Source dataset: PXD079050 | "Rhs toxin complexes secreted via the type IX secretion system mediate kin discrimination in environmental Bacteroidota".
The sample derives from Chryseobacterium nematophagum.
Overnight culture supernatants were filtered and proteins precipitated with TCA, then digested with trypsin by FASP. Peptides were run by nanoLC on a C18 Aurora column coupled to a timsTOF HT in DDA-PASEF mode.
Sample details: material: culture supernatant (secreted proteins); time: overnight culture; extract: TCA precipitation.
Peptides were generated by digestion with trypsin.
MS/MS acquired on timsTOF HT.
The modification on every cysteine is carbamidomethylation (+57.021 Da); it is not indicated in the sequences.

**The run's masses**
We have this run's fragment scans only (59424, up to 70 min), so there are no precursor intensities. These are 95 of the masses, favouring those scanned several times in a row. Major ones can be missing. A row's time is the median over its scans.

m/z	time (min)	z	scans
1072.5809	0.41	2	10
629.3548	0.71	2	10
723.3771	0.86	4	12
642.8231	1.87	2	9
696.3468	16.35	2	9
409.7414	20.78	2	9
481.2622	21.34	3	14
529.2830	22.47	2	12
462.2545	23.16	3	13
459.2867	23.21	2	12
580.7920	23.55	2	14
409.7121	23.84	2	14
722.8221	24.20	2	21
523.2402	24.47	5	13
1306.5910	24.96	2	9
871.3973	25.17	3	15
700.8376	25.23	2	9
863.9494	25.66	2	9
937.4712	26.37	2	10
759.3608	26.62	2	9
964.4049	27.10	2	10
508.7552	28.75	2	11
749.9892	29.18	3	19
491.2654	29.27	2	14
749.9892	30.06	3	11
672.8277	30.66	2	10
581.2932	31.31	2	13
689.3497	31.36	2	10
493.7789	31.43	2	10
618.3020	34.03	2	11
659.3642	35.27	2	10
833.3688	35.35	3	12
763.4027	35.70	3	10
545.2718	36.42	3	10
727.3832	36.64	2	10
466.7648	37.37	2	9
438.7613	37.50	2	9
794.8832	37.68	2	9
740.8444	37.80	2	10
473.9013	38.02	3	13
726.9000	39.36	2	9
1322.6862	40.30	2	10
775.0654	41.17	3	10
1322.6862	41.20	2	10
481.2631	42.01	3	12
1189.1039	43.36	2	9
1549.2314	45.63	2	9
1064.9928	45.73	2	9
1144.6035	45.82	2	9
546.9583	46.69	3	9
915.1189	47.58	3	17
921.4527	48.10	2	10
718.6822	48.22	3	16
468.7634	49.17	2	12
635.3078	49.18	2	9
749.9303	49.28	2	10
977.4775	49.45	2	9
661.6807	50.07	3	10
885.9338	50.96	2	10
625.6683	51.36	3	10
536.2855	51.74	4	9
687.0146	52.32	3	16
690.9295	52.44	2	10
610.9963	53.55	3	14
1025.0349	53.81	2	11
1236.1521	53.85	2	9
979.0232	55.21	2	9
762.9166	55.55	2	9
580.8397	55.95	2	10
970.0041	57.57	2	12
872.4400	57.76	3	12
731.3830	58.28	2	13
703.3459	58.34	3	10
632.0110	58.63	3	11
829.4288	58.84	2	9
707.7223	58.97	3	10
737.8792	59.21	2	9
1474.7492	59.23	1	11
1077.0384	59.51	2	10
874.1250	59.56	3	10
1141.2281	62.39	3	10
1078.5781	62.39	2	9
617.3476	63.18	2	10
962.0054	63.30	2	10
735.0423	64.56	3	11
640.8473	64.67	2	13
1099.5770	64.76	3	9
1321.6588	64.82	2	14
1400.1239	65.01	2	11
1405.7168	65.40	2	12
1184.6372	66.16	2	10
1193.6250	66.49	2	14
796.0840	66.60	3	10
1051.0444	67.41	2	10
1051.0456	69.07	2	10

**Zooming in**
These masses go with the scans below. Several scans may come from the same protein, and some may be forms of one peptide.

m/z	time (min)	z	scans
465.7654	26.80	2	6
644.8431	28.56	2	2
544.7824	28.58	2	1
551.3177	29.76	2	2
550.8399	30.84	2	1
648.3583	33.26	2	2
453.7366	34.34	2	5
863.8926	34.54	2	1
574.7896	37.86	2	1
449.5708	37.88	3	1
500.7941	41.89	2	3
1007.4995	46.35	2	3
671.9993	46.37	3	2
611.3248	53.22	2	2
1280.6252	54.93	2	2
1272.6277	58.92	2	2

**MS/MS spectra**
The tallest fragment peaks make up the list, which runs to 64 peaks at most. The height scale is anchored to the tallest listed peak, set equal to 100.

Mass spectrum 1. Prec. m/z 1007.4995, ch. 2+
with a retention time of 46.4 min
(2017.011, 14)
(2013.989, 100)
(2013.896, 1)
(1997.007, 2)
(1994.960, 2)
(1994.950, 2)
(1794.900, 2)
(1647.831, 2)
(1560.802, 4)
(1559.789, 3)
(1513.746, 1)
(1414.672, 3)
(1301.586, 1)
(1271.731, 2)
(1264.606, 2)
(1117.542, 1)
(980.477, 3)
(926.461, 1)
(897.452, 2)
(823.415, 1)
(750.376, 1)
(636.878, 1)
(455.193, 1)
Peaks accounted for:
980.48: y9
1117.54: y10 +H
1264.61: y11 +F
1559.79: y14 +PVV
455.19: b4
750.38: b7 +PVV
897.45: b8 +F
2013.99: p
1560.80: y14 iso1
Proposed peptide: YGFSPVVFHSFQTVGGER, probability 0.60; else another sequence or form, probability 0.40

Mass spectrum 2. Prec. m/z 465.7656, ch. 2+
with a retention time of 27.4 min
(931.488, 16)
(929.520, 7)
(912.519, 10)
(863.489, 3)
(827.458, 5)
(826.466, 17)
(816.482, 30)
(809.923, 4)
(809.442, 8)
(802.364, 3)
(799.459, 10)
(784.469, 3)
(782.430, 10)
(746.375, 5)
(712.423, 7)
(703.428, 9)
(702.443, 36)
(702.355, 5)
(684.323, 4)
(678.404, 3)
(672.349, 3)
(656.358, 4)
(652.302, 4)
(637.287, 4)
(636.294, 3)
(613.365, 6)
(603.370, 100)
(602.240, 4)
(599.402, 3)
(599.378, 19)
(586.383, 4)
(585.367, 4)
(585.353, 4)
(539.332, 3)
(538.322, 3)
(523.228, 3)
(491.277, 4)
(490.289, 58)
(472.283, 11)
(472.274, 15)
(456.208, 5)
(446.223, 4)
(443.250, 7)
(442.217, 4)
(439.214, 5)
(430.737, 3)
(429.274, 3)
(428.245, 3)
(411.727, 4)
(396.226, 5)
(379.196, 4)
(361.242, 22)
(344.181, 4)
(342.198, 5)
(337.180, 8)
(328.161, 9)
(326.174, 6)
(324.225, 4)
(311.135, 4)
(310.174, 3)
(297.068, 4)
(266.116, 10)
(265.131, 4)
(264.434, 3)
Peaks accounted for:
361.24: y3 +TIK
490.29: y4 +E
603.37: y5 +I
702.44: y6 +V
816.48: y7 +N
328.16: b3 +NNV
472.27: y4-18
585.37: y5-18
799.46: y7-17
311.14: b3-17
326.17: int IET-18
344.18: int IET
443.25: int VIET
Proposed peptide: NNVIETIK, probability 0.99

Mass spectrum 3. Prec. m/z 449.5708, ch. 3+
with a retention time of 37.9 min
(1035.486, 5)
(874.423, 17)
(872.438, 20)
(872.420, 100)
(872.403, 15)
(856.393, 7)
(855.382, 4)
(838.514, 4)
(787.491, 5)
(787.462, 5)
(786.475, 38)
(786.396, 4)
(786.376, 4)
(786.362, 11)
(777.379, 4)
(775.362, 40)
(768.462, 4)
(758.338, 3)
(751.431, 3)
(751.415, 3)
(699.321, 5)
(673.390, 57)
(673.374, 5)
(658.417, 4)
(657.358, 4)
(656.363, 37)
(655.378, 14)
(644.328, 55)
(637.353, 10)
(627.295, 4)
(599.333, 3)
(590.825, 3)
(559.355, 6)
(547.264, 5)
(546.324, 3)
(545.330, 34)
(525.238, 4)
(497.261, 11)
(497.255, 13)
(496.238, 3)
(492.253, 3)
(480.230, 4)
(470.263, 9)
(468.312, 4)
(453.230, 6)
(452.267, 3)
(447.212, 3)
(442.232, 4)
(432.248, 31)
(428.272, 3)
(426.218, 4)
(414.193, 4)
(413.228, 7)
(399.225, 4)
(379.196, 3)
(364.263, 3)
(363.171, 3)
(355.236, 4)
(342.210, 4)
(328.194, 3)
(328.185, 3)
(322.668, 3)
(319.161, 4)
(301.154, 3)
Peaks accounted for:
426.22: y3 +HNR
497.26: y4 +A
644.33: y5 +F
322.67: y5^2+
775.36: y6 +M
872.42: y7 +P
1035.49: y8 +Y
480.23: y4-17
627.30: y5-17
758.34: y6-17
Proposed peptide: VVLYPMFAHNR, probability 0.99

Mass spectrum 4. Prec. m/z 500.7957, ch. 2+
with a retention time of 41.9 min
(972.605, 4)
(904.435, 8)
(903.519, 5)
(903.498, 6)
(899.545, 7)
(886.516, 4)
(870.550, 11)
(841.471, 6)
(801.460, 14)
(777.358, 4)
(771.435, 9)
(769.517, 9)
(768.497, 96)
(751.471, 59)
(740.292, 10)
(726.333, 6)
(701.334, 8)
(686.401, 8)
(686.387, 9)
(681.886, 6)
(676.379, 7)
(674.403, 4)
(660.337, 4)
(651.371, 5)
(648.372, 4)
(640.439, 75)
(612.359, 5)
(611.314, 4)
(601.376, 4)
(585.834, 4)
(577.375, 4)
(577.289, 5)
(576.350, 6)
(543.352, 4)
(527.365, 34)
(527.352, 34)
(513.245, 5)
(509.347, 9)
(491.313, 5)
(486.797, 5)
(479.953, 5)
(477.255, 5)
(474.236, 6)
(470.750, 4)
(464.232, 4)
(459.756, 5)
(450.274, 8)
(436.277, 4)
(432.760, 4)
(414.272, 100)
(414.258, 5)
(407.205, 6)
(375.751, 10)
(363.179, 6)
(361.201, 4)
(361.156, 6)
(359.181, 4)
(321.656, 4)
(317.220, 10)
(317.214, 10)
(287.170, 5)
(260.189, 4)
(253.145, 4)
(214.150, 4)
Peaks accounted for:
317.22: y3 +GIK
414.27: y4 +P
527.35: y5 +L
640.44: y6 +L
768.50: y7 +Q
899.55: y8 +M
450.27: y8^2+
361.16: b3 +TMQ
474.24: b4 +L
751.47: y7-17
Proposed peptide: TMQLLPGIK, probability 0.99

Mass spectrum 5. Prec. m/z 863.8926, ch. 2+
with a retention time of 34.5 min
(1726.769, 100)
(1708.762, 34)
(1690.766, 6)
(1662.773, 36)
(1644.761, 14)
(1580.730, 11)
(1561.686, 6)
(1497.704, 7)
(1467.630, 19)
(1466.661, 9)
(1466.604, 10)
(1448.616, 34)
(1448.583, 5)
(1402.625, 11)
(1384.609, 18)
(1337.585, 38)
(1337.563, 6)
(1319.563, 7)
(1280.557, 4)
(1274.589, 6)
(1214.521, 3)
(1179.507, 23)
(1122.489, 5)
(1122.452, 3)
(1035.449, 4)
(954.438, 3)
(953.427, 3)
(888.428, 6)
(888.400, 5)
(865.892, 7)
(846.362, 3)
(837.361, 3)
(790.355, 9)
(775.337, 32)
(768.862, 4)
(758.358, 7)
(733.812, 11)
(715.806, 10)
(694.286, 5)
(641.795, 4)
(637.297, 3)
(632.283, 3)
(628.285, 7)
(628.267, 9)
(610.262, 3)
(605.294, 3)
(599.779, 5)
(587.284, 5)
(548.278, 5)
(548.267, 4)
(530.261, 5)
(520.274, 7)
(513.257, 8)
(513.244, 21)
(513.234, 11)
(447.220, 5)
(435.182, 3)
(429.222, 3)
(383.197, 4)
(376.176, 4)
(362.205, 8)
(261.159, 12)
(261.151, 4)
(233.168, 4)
Peaks accounted for:
376.18: y3 +DNK
513.24: y4 +H
628.27: y5 +D
775.34: y6 +F
888.43: y7 +I
1035.45: y8 +M(ox)
1122.49: y9 +S
1179.51: y10 +G
1280.56: y11 +T
1337.59: y12 +G
790.36: y14^2+ +LE
261.16: b2 +FL
447.22: b4 +EG
548.27: b5 +T
605.29: b6 +G
1214.52: b11
1466.60: b13 +HD
733.81: b13^2+
610.26: y5-18
1319.56: y12-18
1402.63: y13-64
1561.69: y14-18
758.36: y14-64^2+
530.26: b5-18
587.28: b6-18
1448.62: b13-18
233.17: a2
362.21: a3
520.27: a5
1726.77: p
Proposed peptide: FLEGTGSM(ox)IFDHDNK, probability 0.99

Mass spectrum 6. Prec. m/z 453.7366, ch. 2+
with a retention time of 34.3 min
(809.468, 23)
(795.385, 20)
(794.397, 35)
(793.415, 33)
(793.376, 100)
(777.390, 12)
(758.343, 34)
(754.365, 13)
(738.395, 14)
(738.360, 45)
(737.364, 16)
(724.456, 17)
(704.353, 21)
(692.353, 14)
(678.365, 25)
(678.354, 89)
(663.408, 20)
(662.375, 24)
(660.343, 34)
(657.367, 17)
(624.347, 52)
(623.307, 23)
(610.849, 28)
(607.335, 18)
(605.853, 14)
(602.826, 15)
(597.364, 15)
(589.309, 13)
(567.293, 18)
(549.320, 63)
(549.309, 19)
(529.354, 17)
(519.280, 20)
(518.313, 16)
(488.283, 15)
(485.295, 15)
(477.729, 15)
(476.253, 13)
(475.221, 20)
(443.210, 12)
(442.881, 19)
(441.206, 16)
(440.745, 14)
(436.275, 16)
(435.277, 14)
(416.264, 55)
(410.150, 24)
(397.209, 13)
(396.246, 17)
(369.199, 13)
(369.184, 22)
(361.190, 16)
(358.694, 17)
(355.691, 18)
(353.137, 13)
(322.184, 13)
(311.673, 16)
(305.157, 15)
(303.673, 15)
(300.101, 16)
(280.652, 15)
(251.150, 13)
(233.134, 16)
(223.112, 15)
Peaks accounted for:
322.18: y2 +FR
549.31: y4 +NL
678.35: y5 +E
793.38: y6 +D
305.16: y2-17
660.34: y5-18
Proposed peptide: LDENLFR, probability 0.90

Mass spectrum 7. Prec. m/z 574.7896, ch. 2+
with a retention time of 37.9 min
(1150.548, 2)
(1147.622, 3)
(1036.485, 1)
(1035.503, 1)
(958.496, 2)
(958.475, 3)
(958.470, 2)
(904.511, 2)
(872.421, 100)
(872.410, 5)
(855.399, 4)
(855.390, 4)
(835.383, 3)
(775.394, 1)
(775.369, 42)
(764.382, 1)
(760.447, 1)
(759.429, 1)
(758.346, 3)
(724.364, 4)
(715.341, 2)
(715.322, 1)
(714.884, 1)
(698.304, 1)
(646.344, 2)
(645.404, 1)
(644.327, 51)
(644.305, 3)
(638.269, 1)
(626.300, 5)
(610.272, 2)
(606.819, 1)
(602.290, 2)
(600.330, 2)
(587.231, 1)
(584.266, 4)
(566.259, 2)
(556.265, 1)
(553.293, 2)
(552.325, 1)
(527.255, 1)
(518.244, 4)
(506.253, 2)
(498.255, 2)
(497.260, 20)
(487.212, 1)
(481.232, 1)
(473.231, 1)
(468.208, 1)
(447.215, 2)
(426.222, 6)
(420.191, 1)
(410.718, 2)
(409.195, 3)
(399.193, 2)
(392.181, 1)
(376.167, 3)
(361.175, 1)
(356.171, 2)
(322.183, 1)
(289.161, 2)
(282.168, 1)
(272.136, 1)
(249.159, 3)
Relative to scan 3, the neutral mass is about 198.13 Da lighter. Recurring here: that scan's y3, y4, y5, y6 and y7.
Peaks accounted for:
289.16: y2 +NR
426.22: y3 +H
497.26: y4 +A
644.33: y5 +F
775.37: y6 +M
872.42: y7 +P
518.24: y8^2+ +Y
272.14: y2-17
409.20: y3-17
758.35: y6-17
855.39: y7-17
249.16: a2
356.17: int FAH
376.17: int PMF
487.21: int MFAH
584.27: int PMFAH
Proposed peptide: LYPMFAHNR, probability 0.99

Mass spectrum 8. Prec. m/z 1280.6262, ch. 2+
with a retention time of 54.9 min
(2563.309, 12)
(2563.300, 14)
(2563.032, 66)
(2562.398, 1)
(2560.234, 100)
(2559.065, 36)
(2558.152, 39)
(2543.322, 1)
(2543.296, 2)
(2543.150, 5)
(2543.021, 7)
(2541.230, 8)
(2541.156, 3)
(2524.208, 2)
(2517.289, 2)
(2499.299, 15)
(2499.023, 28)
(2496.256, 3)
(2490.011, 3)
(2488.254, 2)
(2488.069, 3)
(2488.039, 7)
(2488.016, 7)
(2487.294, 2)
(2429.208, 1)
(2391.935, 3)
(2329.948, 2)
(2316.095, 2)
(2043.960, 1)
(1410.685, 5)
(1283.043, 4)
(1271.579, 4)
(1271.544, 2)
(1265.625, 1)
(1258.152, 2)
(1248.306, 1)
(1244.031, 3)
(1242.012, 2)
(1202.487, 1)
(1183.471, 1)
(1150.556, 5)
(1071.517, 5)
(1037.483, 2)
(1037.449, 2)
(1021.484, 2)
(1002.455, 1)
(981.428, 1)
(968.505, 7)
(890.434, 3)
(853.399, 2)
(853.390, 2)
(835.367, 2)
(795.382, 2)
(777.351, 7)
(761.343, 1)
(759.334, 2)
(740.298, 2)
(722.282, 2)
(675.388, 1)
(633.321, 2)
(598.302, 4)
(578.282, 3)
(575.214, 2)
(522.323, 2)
Peaks accounted for:
633.32: y6
1071.52: y10
1410.69: y13 +EPI
2429.21: y22
777.35: b7
890.43: b8 +L
1150.56: b10 +M(ox)I
759.33: b7-18
2560.23: p
Proposed peptide: MQTTDTVLM(ox)IEPIAFGYNAETAK, probability 0.90

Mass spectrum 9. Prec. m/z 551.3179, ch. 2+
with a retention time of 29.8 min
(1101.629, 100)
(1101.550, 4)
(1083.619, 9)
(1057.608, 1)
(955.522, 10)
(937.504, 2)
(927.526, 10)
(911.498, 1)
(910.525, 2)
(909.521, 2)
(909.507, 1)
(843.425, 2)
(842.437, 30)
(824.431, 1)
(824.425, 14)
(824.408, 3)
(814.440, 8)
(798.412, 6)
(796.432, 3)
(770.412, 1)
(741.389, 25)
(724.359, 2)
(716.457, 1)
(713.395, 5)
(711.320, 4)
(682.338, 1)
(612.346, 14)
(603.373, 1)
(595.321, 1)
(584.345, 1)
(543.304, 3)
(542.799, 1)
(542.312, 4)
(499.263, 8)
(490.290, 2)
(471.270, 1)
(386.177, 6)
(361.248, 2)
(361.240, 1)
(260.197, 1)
Peaks accounted for:
260.20: y2 +IK
361.25: y3 +T
490.29: y4 +E
603.37: y5 +L
716.46: y6 +I
386.18: b3 +RND
499.26: b4 +I
612.35: b5 +L
741.39: b6 +E
842.44: b7 +T
955.52: b8 +I
927.53: y8-18
595.32: b5-17
724.36: b6-17
824.43: b7-18
937.50: b8-18
471.27: a4
713.40: a6
814.44: a7
542.31: p-18^2+
542.80: p-17^2+
1101.63: p
Proposed peptide: RNDILETIK, probability 0.99

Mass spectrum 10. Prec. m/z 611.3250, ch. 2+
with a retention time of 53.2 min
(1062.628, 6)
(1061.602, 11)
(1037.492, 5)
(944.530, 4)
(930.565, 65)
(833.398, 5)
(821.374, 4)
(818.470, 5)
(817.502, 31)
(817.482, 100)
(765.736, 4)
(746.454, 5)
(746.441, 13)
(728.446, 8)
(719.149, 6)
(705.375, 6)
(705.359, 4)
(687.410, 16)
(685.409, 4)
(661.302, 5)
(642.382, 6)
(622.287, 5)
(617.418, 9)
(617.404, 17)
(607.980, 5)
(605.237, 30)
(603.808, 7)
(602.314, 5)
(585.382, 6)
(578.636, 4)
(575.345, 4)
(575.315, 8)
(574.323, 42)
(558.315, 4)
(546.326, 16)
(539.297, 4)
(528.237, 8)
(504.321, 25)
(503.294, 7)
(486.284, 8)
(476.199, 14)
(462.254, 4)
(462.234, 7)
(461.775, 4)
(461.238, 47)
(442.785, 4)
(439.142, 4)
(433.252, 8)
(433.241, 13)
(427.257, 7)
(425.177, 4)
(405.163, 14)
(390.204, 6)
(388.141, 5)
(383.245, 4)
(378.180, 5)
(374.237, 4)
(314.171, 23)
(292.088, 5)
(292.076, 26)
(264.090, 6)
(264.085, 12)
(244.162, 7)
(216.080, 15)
Peaks accounted for:
244.16: y2 +PK
504.32: y4 +FL
617.40: y5 +I
746.44: y6 +E
817.48: y7 +A
930.57: y8 +I
1061.60: y9 +M
292.08: b2 +CM
405.16: b3 +I
476.20: b4 +A
605.24: b5 +E
728.45: y6-18
264.09: a2
602.31: p-18^2+
314.17: int IAE
390.20: int EIF
427.26: int IAEI
461.24: int AEIF
Proposed peptide: CMIAEIFLPK, probability 0.99

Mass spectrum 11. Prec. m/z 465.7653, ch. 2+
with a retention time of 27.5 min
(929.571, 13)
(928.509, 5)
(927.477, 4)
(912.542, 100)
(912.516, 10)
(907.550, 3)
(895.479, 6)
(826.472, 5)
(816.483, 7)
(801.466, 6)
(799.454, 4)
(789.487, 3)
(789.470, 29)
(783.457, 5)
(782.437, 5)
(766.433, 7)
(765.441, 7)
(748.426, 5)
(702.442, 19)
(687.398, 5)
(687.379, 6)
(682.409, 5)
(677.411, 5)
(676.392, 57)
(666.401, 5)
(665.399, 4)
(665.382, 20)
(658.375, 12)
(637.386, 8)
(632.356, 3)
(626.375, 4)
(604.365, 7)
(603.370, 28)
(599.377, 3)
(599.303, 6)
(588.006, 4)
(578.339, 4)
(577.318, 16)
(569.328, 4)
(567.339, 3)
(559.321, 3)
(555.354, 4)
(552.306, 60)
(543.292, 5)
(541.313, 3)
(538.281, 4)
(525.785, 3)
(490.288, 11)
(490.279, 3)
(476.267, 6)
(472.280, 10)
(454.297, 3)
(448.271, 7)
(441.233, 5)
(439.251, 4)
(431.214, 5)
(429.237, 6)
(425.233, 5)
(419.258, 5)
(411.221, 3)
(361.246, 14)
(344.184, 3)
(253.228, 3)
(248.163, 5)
The same precursor as scan 2 and at about the same time. Recurring here: scan 2's y3, y4, y5, y6 and y7.
Peaks accounted for:
361.25: y3 +TIK
490.29: y4 +E
603.37: y5 +I
702.44: y6 +V
816.48: y7 +N
472.28: y4-18
799.45: y7-17
Proposed peptide: NNVIETIK, probability 0.90

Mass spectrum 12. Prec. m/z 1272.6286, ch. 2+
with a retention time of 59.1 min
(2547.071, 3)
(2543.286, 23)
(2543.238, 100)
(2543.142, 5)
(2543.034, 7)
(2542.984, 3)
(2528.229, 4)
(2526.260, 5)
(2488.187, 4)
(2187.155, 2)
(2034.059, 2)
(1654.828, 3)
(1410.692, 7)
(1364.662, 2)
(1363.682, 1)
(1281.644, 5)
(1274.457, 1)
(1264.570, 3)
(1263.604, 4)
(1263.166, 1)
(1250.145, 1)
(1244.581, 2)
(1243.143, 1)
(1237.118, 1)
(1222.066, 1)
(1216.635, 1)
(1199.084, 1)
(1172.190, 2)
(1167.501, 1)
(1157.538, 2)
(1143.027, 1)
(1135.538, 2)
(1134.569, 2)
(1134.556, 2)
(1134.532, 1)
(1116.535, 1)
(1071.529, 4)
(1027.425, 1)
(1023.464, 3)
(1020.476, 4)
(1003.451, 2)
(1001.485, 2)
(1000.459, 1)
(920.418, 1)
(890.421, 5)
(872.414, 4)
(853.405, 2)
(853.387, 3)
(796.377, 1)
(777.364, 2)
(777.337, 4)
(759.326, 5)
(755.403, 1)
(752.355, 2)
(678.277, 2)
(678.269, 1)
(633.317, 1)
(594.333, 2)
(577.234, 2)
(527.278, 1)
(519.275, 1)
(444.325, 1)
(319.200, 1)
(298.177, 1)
Relative to scan 8, the neutral mass is about 16.00 Da lighter. Shared peaks include scan 8's b7, b8, y6, y10 and y13. Shifted by that mass: scan 8's b10 to 1134.56.
Peaks accounted for:
319.20: y3 +TAK
519.28: y5 +AE
633.32: y6 +N
796.38: y7 +Y
853.41: y8 +G
1000.46: y9 +F
1071.53: y10 +A
1281.64: y12 +PI
1410.69: y13 +E
1654.83: y15 +MI
577.23: b5
678.28: b6 +T
777.34: b7 +V
890.42: b8 +L
1134.56: b10 +MI
1263.60: b11 +E
759.33: b7-18
872.41: b8-18
1003.45: b9-18
1116.54: b10-18
Proposed peptide: MQTTDTVLMIEPIAFGYNAETAK, probability 0.99

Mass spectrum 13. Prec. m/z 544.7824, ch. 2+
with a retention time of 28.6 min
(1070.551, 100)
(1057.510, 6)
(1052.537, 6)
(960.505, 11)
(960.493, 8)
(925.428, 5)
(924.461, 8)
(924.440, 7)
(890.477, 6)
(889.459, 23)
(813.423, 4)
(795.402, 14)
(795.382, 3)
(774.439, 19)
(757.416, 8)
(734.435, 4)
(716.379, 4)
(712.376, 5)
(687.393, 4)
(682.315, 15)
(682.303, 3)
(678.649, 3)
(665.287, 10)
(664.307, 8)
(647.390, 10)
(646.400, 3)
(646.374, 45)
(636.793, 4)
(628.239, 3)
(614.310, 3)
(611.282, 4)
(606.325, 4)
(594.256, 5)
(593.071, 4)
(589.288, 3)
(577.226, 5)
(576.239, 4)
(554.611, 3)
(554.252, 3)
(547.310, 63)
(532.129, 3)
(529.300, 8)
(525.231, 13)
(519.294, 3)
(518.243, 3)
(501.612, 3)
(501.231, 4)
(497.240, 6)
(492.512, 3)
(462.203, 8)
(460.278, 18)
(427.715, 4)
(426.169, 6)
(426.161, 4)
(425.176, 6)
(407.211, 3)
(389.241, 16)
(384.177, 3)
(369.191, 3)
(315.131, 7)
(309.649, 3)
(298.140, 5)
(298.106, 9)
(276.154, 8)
Peaks accounted for:
276.15: y2 +EK
389.24: y3 +I
460.28: y4 +A
547.31: y5 +S
646.37: y6 +V
774.44: y7 +Q
889.46: y8 +D
960.51: y9 +A
315.13: b3 +QAD
529.30: y5-18
757.42: y7-17
298.11: b3-17
425.18: b4-18
426.16: b4-17
525.23: b5-17
611.28: b6-18
682.32: b7-18
795.40: b8-18
924.44: b9-18
925.43: b9-17
Proposed peptide: QADQVSAIEK, probability 0.99

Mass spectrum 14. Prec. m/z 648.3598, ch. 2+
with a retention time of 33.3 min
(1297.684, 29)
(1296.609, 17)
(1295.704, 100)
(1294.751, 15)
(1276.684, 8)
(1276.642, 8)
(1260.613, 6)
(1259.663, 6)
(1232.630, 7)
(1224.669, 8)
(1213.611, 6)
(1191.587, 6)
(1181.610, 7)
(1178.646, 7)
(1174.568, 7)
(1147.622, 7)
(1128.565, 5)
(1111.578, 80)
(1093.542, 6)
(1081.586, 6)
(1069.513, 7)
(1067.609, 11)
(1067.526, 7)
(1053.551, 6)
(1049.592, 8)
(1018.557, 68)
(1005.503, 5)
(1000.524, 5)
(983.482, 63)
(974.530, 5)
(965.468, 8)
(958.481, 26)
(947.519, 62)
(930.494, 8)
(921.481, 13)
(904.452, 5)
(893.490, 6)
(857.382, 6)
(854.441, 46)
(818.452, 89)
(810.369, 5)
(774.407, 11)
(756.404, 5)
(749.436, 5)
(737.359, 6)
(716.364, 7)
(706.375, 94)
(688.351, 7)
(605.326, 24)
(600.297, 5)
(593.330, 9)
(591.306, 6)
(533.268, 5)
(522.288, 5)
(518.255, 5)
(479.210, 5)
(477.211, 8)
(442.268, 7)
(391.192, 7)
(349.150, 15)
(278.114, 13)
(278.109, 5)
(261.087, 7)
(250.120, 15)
Peaks accounted for:
522.29: y4
593.33: y5 +A
854.44: y7 +FN
983.48: y8 +E
1111.58: y9 +K
1224.67: y10 +L
442.27: b4
774.41: b7 +FNA
921.48: b8 +F
965.47: y8-18
756.40: b7-18
904.45: b8-17
893.49: a8
1295.70: p
Proposed peptide: ALKEFNAFVEK, probability 0.99
Likely also present: NYAQITTLTDR, charge 2, m/z 648.34; its peaks: b2 278.11, b3 349.15, y3 391.19, b4 477.21, y5 605.33, y6 706.38, y8 947.52, y9 1018.56, y10 1181.61

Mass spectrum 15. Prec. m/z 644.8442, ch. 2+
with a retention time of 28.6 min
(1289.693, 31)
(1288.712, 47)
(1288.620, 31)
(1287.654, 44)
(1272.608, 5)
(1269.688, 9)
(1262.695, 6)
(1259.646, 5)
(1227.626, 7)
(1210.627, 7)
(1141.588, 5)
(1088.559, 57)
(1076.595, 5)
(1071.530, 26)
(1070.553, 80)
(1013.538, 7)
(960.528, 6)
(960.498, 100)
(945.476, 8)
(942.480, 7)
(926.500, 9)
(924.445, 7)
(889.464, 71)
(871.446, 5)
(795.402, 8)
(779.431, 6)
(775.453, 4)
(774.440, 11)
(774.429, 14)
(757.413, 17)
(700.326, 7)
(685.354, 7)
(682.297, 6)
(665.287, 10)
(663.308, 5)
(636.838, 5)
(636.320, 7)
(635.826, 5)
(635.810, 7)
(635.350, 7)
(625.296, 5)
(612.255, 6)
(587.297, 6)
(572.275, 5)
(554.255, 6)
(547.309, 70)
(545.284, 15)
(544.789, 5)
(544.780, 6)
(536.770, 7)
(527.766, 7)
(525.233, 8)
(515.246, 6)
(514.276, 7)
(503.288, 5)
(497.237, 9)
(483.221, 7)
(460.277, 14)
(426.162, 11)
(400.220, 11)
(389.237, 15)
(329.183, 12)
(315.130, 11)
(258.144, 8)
Relative to scan 13, the neutral mass is about 200.12 Da heavier. The peaks in common include that scan's y3, y4, y5, y7, y8 and y9. Shifted by that mass: scan 13's b3 to 515.25 (b5 here).
Peaks accounted for:
389.24: y3 +IEK
460.28: y4 +A
547.31: y5 +S
774.44: y7 +QV
889.46: y8 +D
960.50: y9 +A
1088.56: y10 +Q
544.78: y10^2+
329.18: b3 +SLQ
400.22: b4 +A
515.25: b5 +D
1013.54: b10
258.14: y2-18
757.41: y7-17
871.45: y8-18
942.48: y9-18
1070.55: y10-18
1071.53: y10-17
497.24: b5-18
625.30: b6-18
315.13: int QAD
Proposed peptide: SLQADQVSAIEK, probability 0.99

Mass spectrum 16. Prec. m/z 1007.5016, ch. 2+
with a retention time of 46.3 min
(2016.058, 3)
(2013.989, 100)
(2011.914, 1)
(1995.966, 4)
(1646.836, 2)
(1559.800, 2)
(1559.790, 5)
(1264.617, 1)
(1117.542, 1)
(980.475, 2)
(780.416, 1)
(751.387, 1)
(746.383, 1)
Peaks accounted for:
746.38: y7
980.48: y9 +SF
1117.54: y10 +H
1264.62: y11 +F
1559.80: y14 +PVV
780.42: y14^2+
1646.84: y15 +S
2013.99: p
Proposed peptide: YGFSPVVFHSFQTVGGER, probability 0.90

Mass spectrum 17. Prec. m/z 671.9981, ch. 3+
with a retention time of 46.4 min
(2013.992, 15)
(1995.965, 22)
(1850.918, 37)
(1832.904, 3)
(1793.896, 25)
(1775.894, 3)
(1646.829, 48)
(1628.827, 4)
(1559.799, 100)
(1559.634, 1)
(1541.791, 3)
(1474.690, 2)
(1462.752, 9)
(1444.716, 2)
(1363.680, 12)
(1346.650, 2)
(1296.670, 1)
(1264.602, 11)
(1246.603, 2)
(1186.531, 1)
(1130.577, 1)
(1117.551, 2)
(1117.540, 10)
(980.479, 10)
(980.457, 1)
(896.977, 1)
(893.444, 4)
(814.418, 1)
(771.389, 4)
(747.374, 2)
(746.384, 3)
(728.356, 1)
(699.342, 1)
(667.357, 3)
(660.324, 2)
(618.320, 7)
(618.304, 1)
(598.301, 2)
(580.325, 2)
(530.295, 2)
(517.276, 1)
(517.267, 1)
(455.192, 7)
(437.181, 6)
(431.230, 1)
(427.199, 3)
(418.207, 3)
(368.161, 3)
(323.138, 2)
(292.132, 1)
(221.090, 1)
The same neutral mass as scan 16, at another charge and at about the same time. The peaks in common include that scan's y7, y9, y10, y11, y14 and y15.
Peaks accounted for:
418.21: y4
517.28: y5 +V
618.32: y6 +T
746.38: y7 +Q
893.44: y8 +F
980.48: y9 +S
1117.54: y10 +H
1264.60: y11 +F
1363.68: y12 +V
1462.75: y13 +V
1559.80: y14 +P
1646.83: y15 +S
1793.90: y16 +F
1850.92: y17 +G
221.09: b2 +YG
368.16: b3 +F
455.19: b4 +S
1246.60: y11-18
1346.65: y12-17
1444.72: y13-18
1541.79: y14-18
771.39: y14-18^2+
1628.83: y15-18
1775.89: y16-18
1832.90: y17-18
437.18: b4-18
427.20: a4
2013.99: p
292.13: int GFS
431.23: int FSPV
580.33: int PVVFH
667.36: int PVVFHS
Proposed peptide: YGFSPVVFHSFQTVGGER, probability 0.99

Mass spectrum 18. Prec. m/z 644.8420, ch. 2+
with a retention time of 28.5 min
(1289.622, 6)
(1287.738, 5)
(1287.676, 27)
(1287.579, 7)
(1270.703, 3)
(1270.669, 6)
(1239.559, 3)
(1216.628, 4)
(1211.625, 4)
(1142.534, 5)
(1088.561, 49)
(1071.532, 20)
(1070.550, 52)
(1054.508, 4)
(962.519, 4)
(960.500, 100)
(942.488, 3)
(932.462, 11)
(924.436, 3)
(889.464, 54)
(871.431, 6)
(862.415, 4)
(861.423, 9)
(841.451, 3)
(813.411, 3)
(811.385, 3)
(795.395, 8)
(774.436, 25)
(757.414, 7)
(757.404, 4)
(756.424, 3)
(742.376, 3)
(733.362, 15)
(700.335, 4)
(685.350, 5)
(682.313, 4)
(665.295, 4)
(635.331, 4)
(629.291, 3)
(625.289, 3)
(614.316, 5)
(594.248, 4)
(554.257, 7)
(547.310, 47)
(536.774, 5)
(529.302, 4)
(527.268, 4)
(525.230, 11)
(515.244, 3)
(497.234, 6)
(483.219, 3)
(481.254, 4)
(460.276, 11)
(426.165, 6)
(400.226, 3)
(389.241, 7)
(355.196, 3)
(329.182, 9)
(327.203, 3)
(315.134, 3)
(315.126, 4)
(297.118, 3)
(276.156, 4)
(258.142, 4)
Same precursor as scan 15 and at about the same time. Recurring here: that scan's b5, y3, y4, y5, y7, y8, y9 and y10.
Peaks accounted for:
276.16: y2 +EK
389.24: y3 +I
460.28: y4 +A
547.31: y5 +S
774.44: y7 +QV
889.46: y8 +D
960.50: y9 +A
1088.56: y10 +Q
329.18: b3 +SLQ
515.24: b5 +AD
742.38: b7 +QV
258.14: y2-18
529.30: y5-18
756.42: y7-18
757.41: y7-17
942.49: y9-18
1070.55: y10-18
1071.53: y10-17
497.23: b5-18
625.29: b6-18
Proposed peptide: SLQADQVSAIEK, probability 0.99

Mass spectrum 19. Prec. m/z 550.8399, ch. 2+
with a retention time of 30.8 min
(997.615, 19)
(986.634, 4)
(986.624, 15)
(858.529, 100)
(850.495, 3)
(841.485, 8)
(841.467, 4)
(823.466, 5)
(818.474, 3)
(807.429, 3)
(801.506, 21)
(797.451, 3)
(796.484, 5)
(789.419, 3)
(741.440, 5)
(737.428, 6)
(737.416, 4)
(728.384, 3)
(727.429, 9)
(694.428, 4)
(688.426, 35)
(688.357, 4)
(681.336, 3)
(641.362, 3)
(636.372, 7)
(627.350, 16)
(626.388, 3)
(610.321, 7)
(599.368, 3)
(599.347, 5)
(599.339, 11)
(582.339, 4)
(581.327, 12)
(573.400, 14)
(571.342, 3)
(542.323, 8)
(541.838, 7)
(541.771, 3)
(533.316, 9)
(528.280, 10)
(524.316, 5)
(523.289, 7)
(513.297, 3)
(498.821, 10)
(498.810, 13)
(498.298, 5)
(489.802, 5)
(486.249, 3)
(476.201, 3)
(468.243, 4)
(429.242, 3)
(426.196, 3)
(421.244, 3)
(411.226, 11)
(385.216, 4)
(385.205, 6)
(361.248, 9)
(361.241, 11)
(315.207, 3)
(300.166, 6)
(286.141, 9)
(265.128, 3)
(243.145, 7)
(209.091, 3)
Peaks accounted for:
361.25: y3 +TIK
573.40: y5 +VI
688.43: y6 +D
801.51: y7 +I
858.53: y8 +G
986.62: y9 +K
243.15: b2 +NK
300.17: b3 +G
528.28: b5 +ID
627.35: b6 +V
841.49: b8 +IT
421.24: b8^2+
610.32: b6-17
823.47: b8-18
541.84: p-18^2+
542.32: p-17^2+
286.14: int GID
Proposed peptide: NKGIDVITIK, probability 0.99

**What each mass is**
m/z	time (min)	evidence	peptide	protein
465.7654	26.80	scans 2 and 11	NNVIETIK	Amidinotransferase (A0A3M7LEJ5)
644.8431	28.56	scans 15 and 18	SLQADQVSAIEK	Amidinotransferase (A0A3M7LEJ5)
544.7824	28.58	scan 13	QADQVSAIEK	Amidinotransferase (A0A3M7LEJ5)
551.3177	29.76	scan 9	RNDILETIK	Amidinotransferase (A0A3M7LEJ5)
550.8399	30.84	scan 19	NKGIDVITIK	Amidinotransferase (A0A3M7LEJ5)
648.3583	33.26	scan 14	ALKEFNAFVEK	Amidinotransferase (A0A3M7LEJ5)
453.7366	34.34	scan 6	LDENLFR	Amidinotransferase (A0A3M7LEJ5)
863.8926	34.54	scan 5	FLEGTGSM(ox)IFDHDNK	Amidinotransferase (A0A3M7LEJ5)
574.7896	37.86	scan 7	LYPMFAHNR	Amidinotransferase (A0A3M7LEJ5)
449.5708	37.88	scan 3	VVLYPMFAHNR	Amidinotransferase (A0A3M7LEJ5)
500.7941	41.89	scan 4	TMQLLPGIK	TonB-dependent receptor (A0A3M7TC86)
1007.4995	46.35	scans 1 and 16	YGFSPVVFHSFQTVGGER	Amidinotransferase (A0A3M7LEJ5)
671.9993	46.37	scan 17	YGFSPVVFHSFQTVGGER	Amidinotransferase (A0A3M7LEJ5)
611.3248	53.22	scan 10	CMIAEIFLPK	Amidinotransferase (A0A3M7LEJ5)
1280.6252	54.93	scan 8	MQTTDTVLM(ox)IEPIAFGYNAETAK	Amidinotransferase (A0A3M7LEJ5)
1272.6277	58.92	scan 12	MQTTDTVLMIEPIAFGYNAETAK	Amidinotransferase (A0A3M7LEJ5)

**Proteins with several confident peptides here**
- Scans 2, 3, 5, 6, 7, 8, 9, 10, 11, 12, 13, 14, 15, 16, 17, 18 and 19: 13 peptides of Amidinotransferase (D1632_04125, A0A3M7LEJ5). These scans cover residues 1-23, 40-50, 53-62, 87-97, 102-110, 131-145, 155-161, 167-184, 215-222, 264-275 and 297-306 of its 307 residues. Scan 1 may belong here too.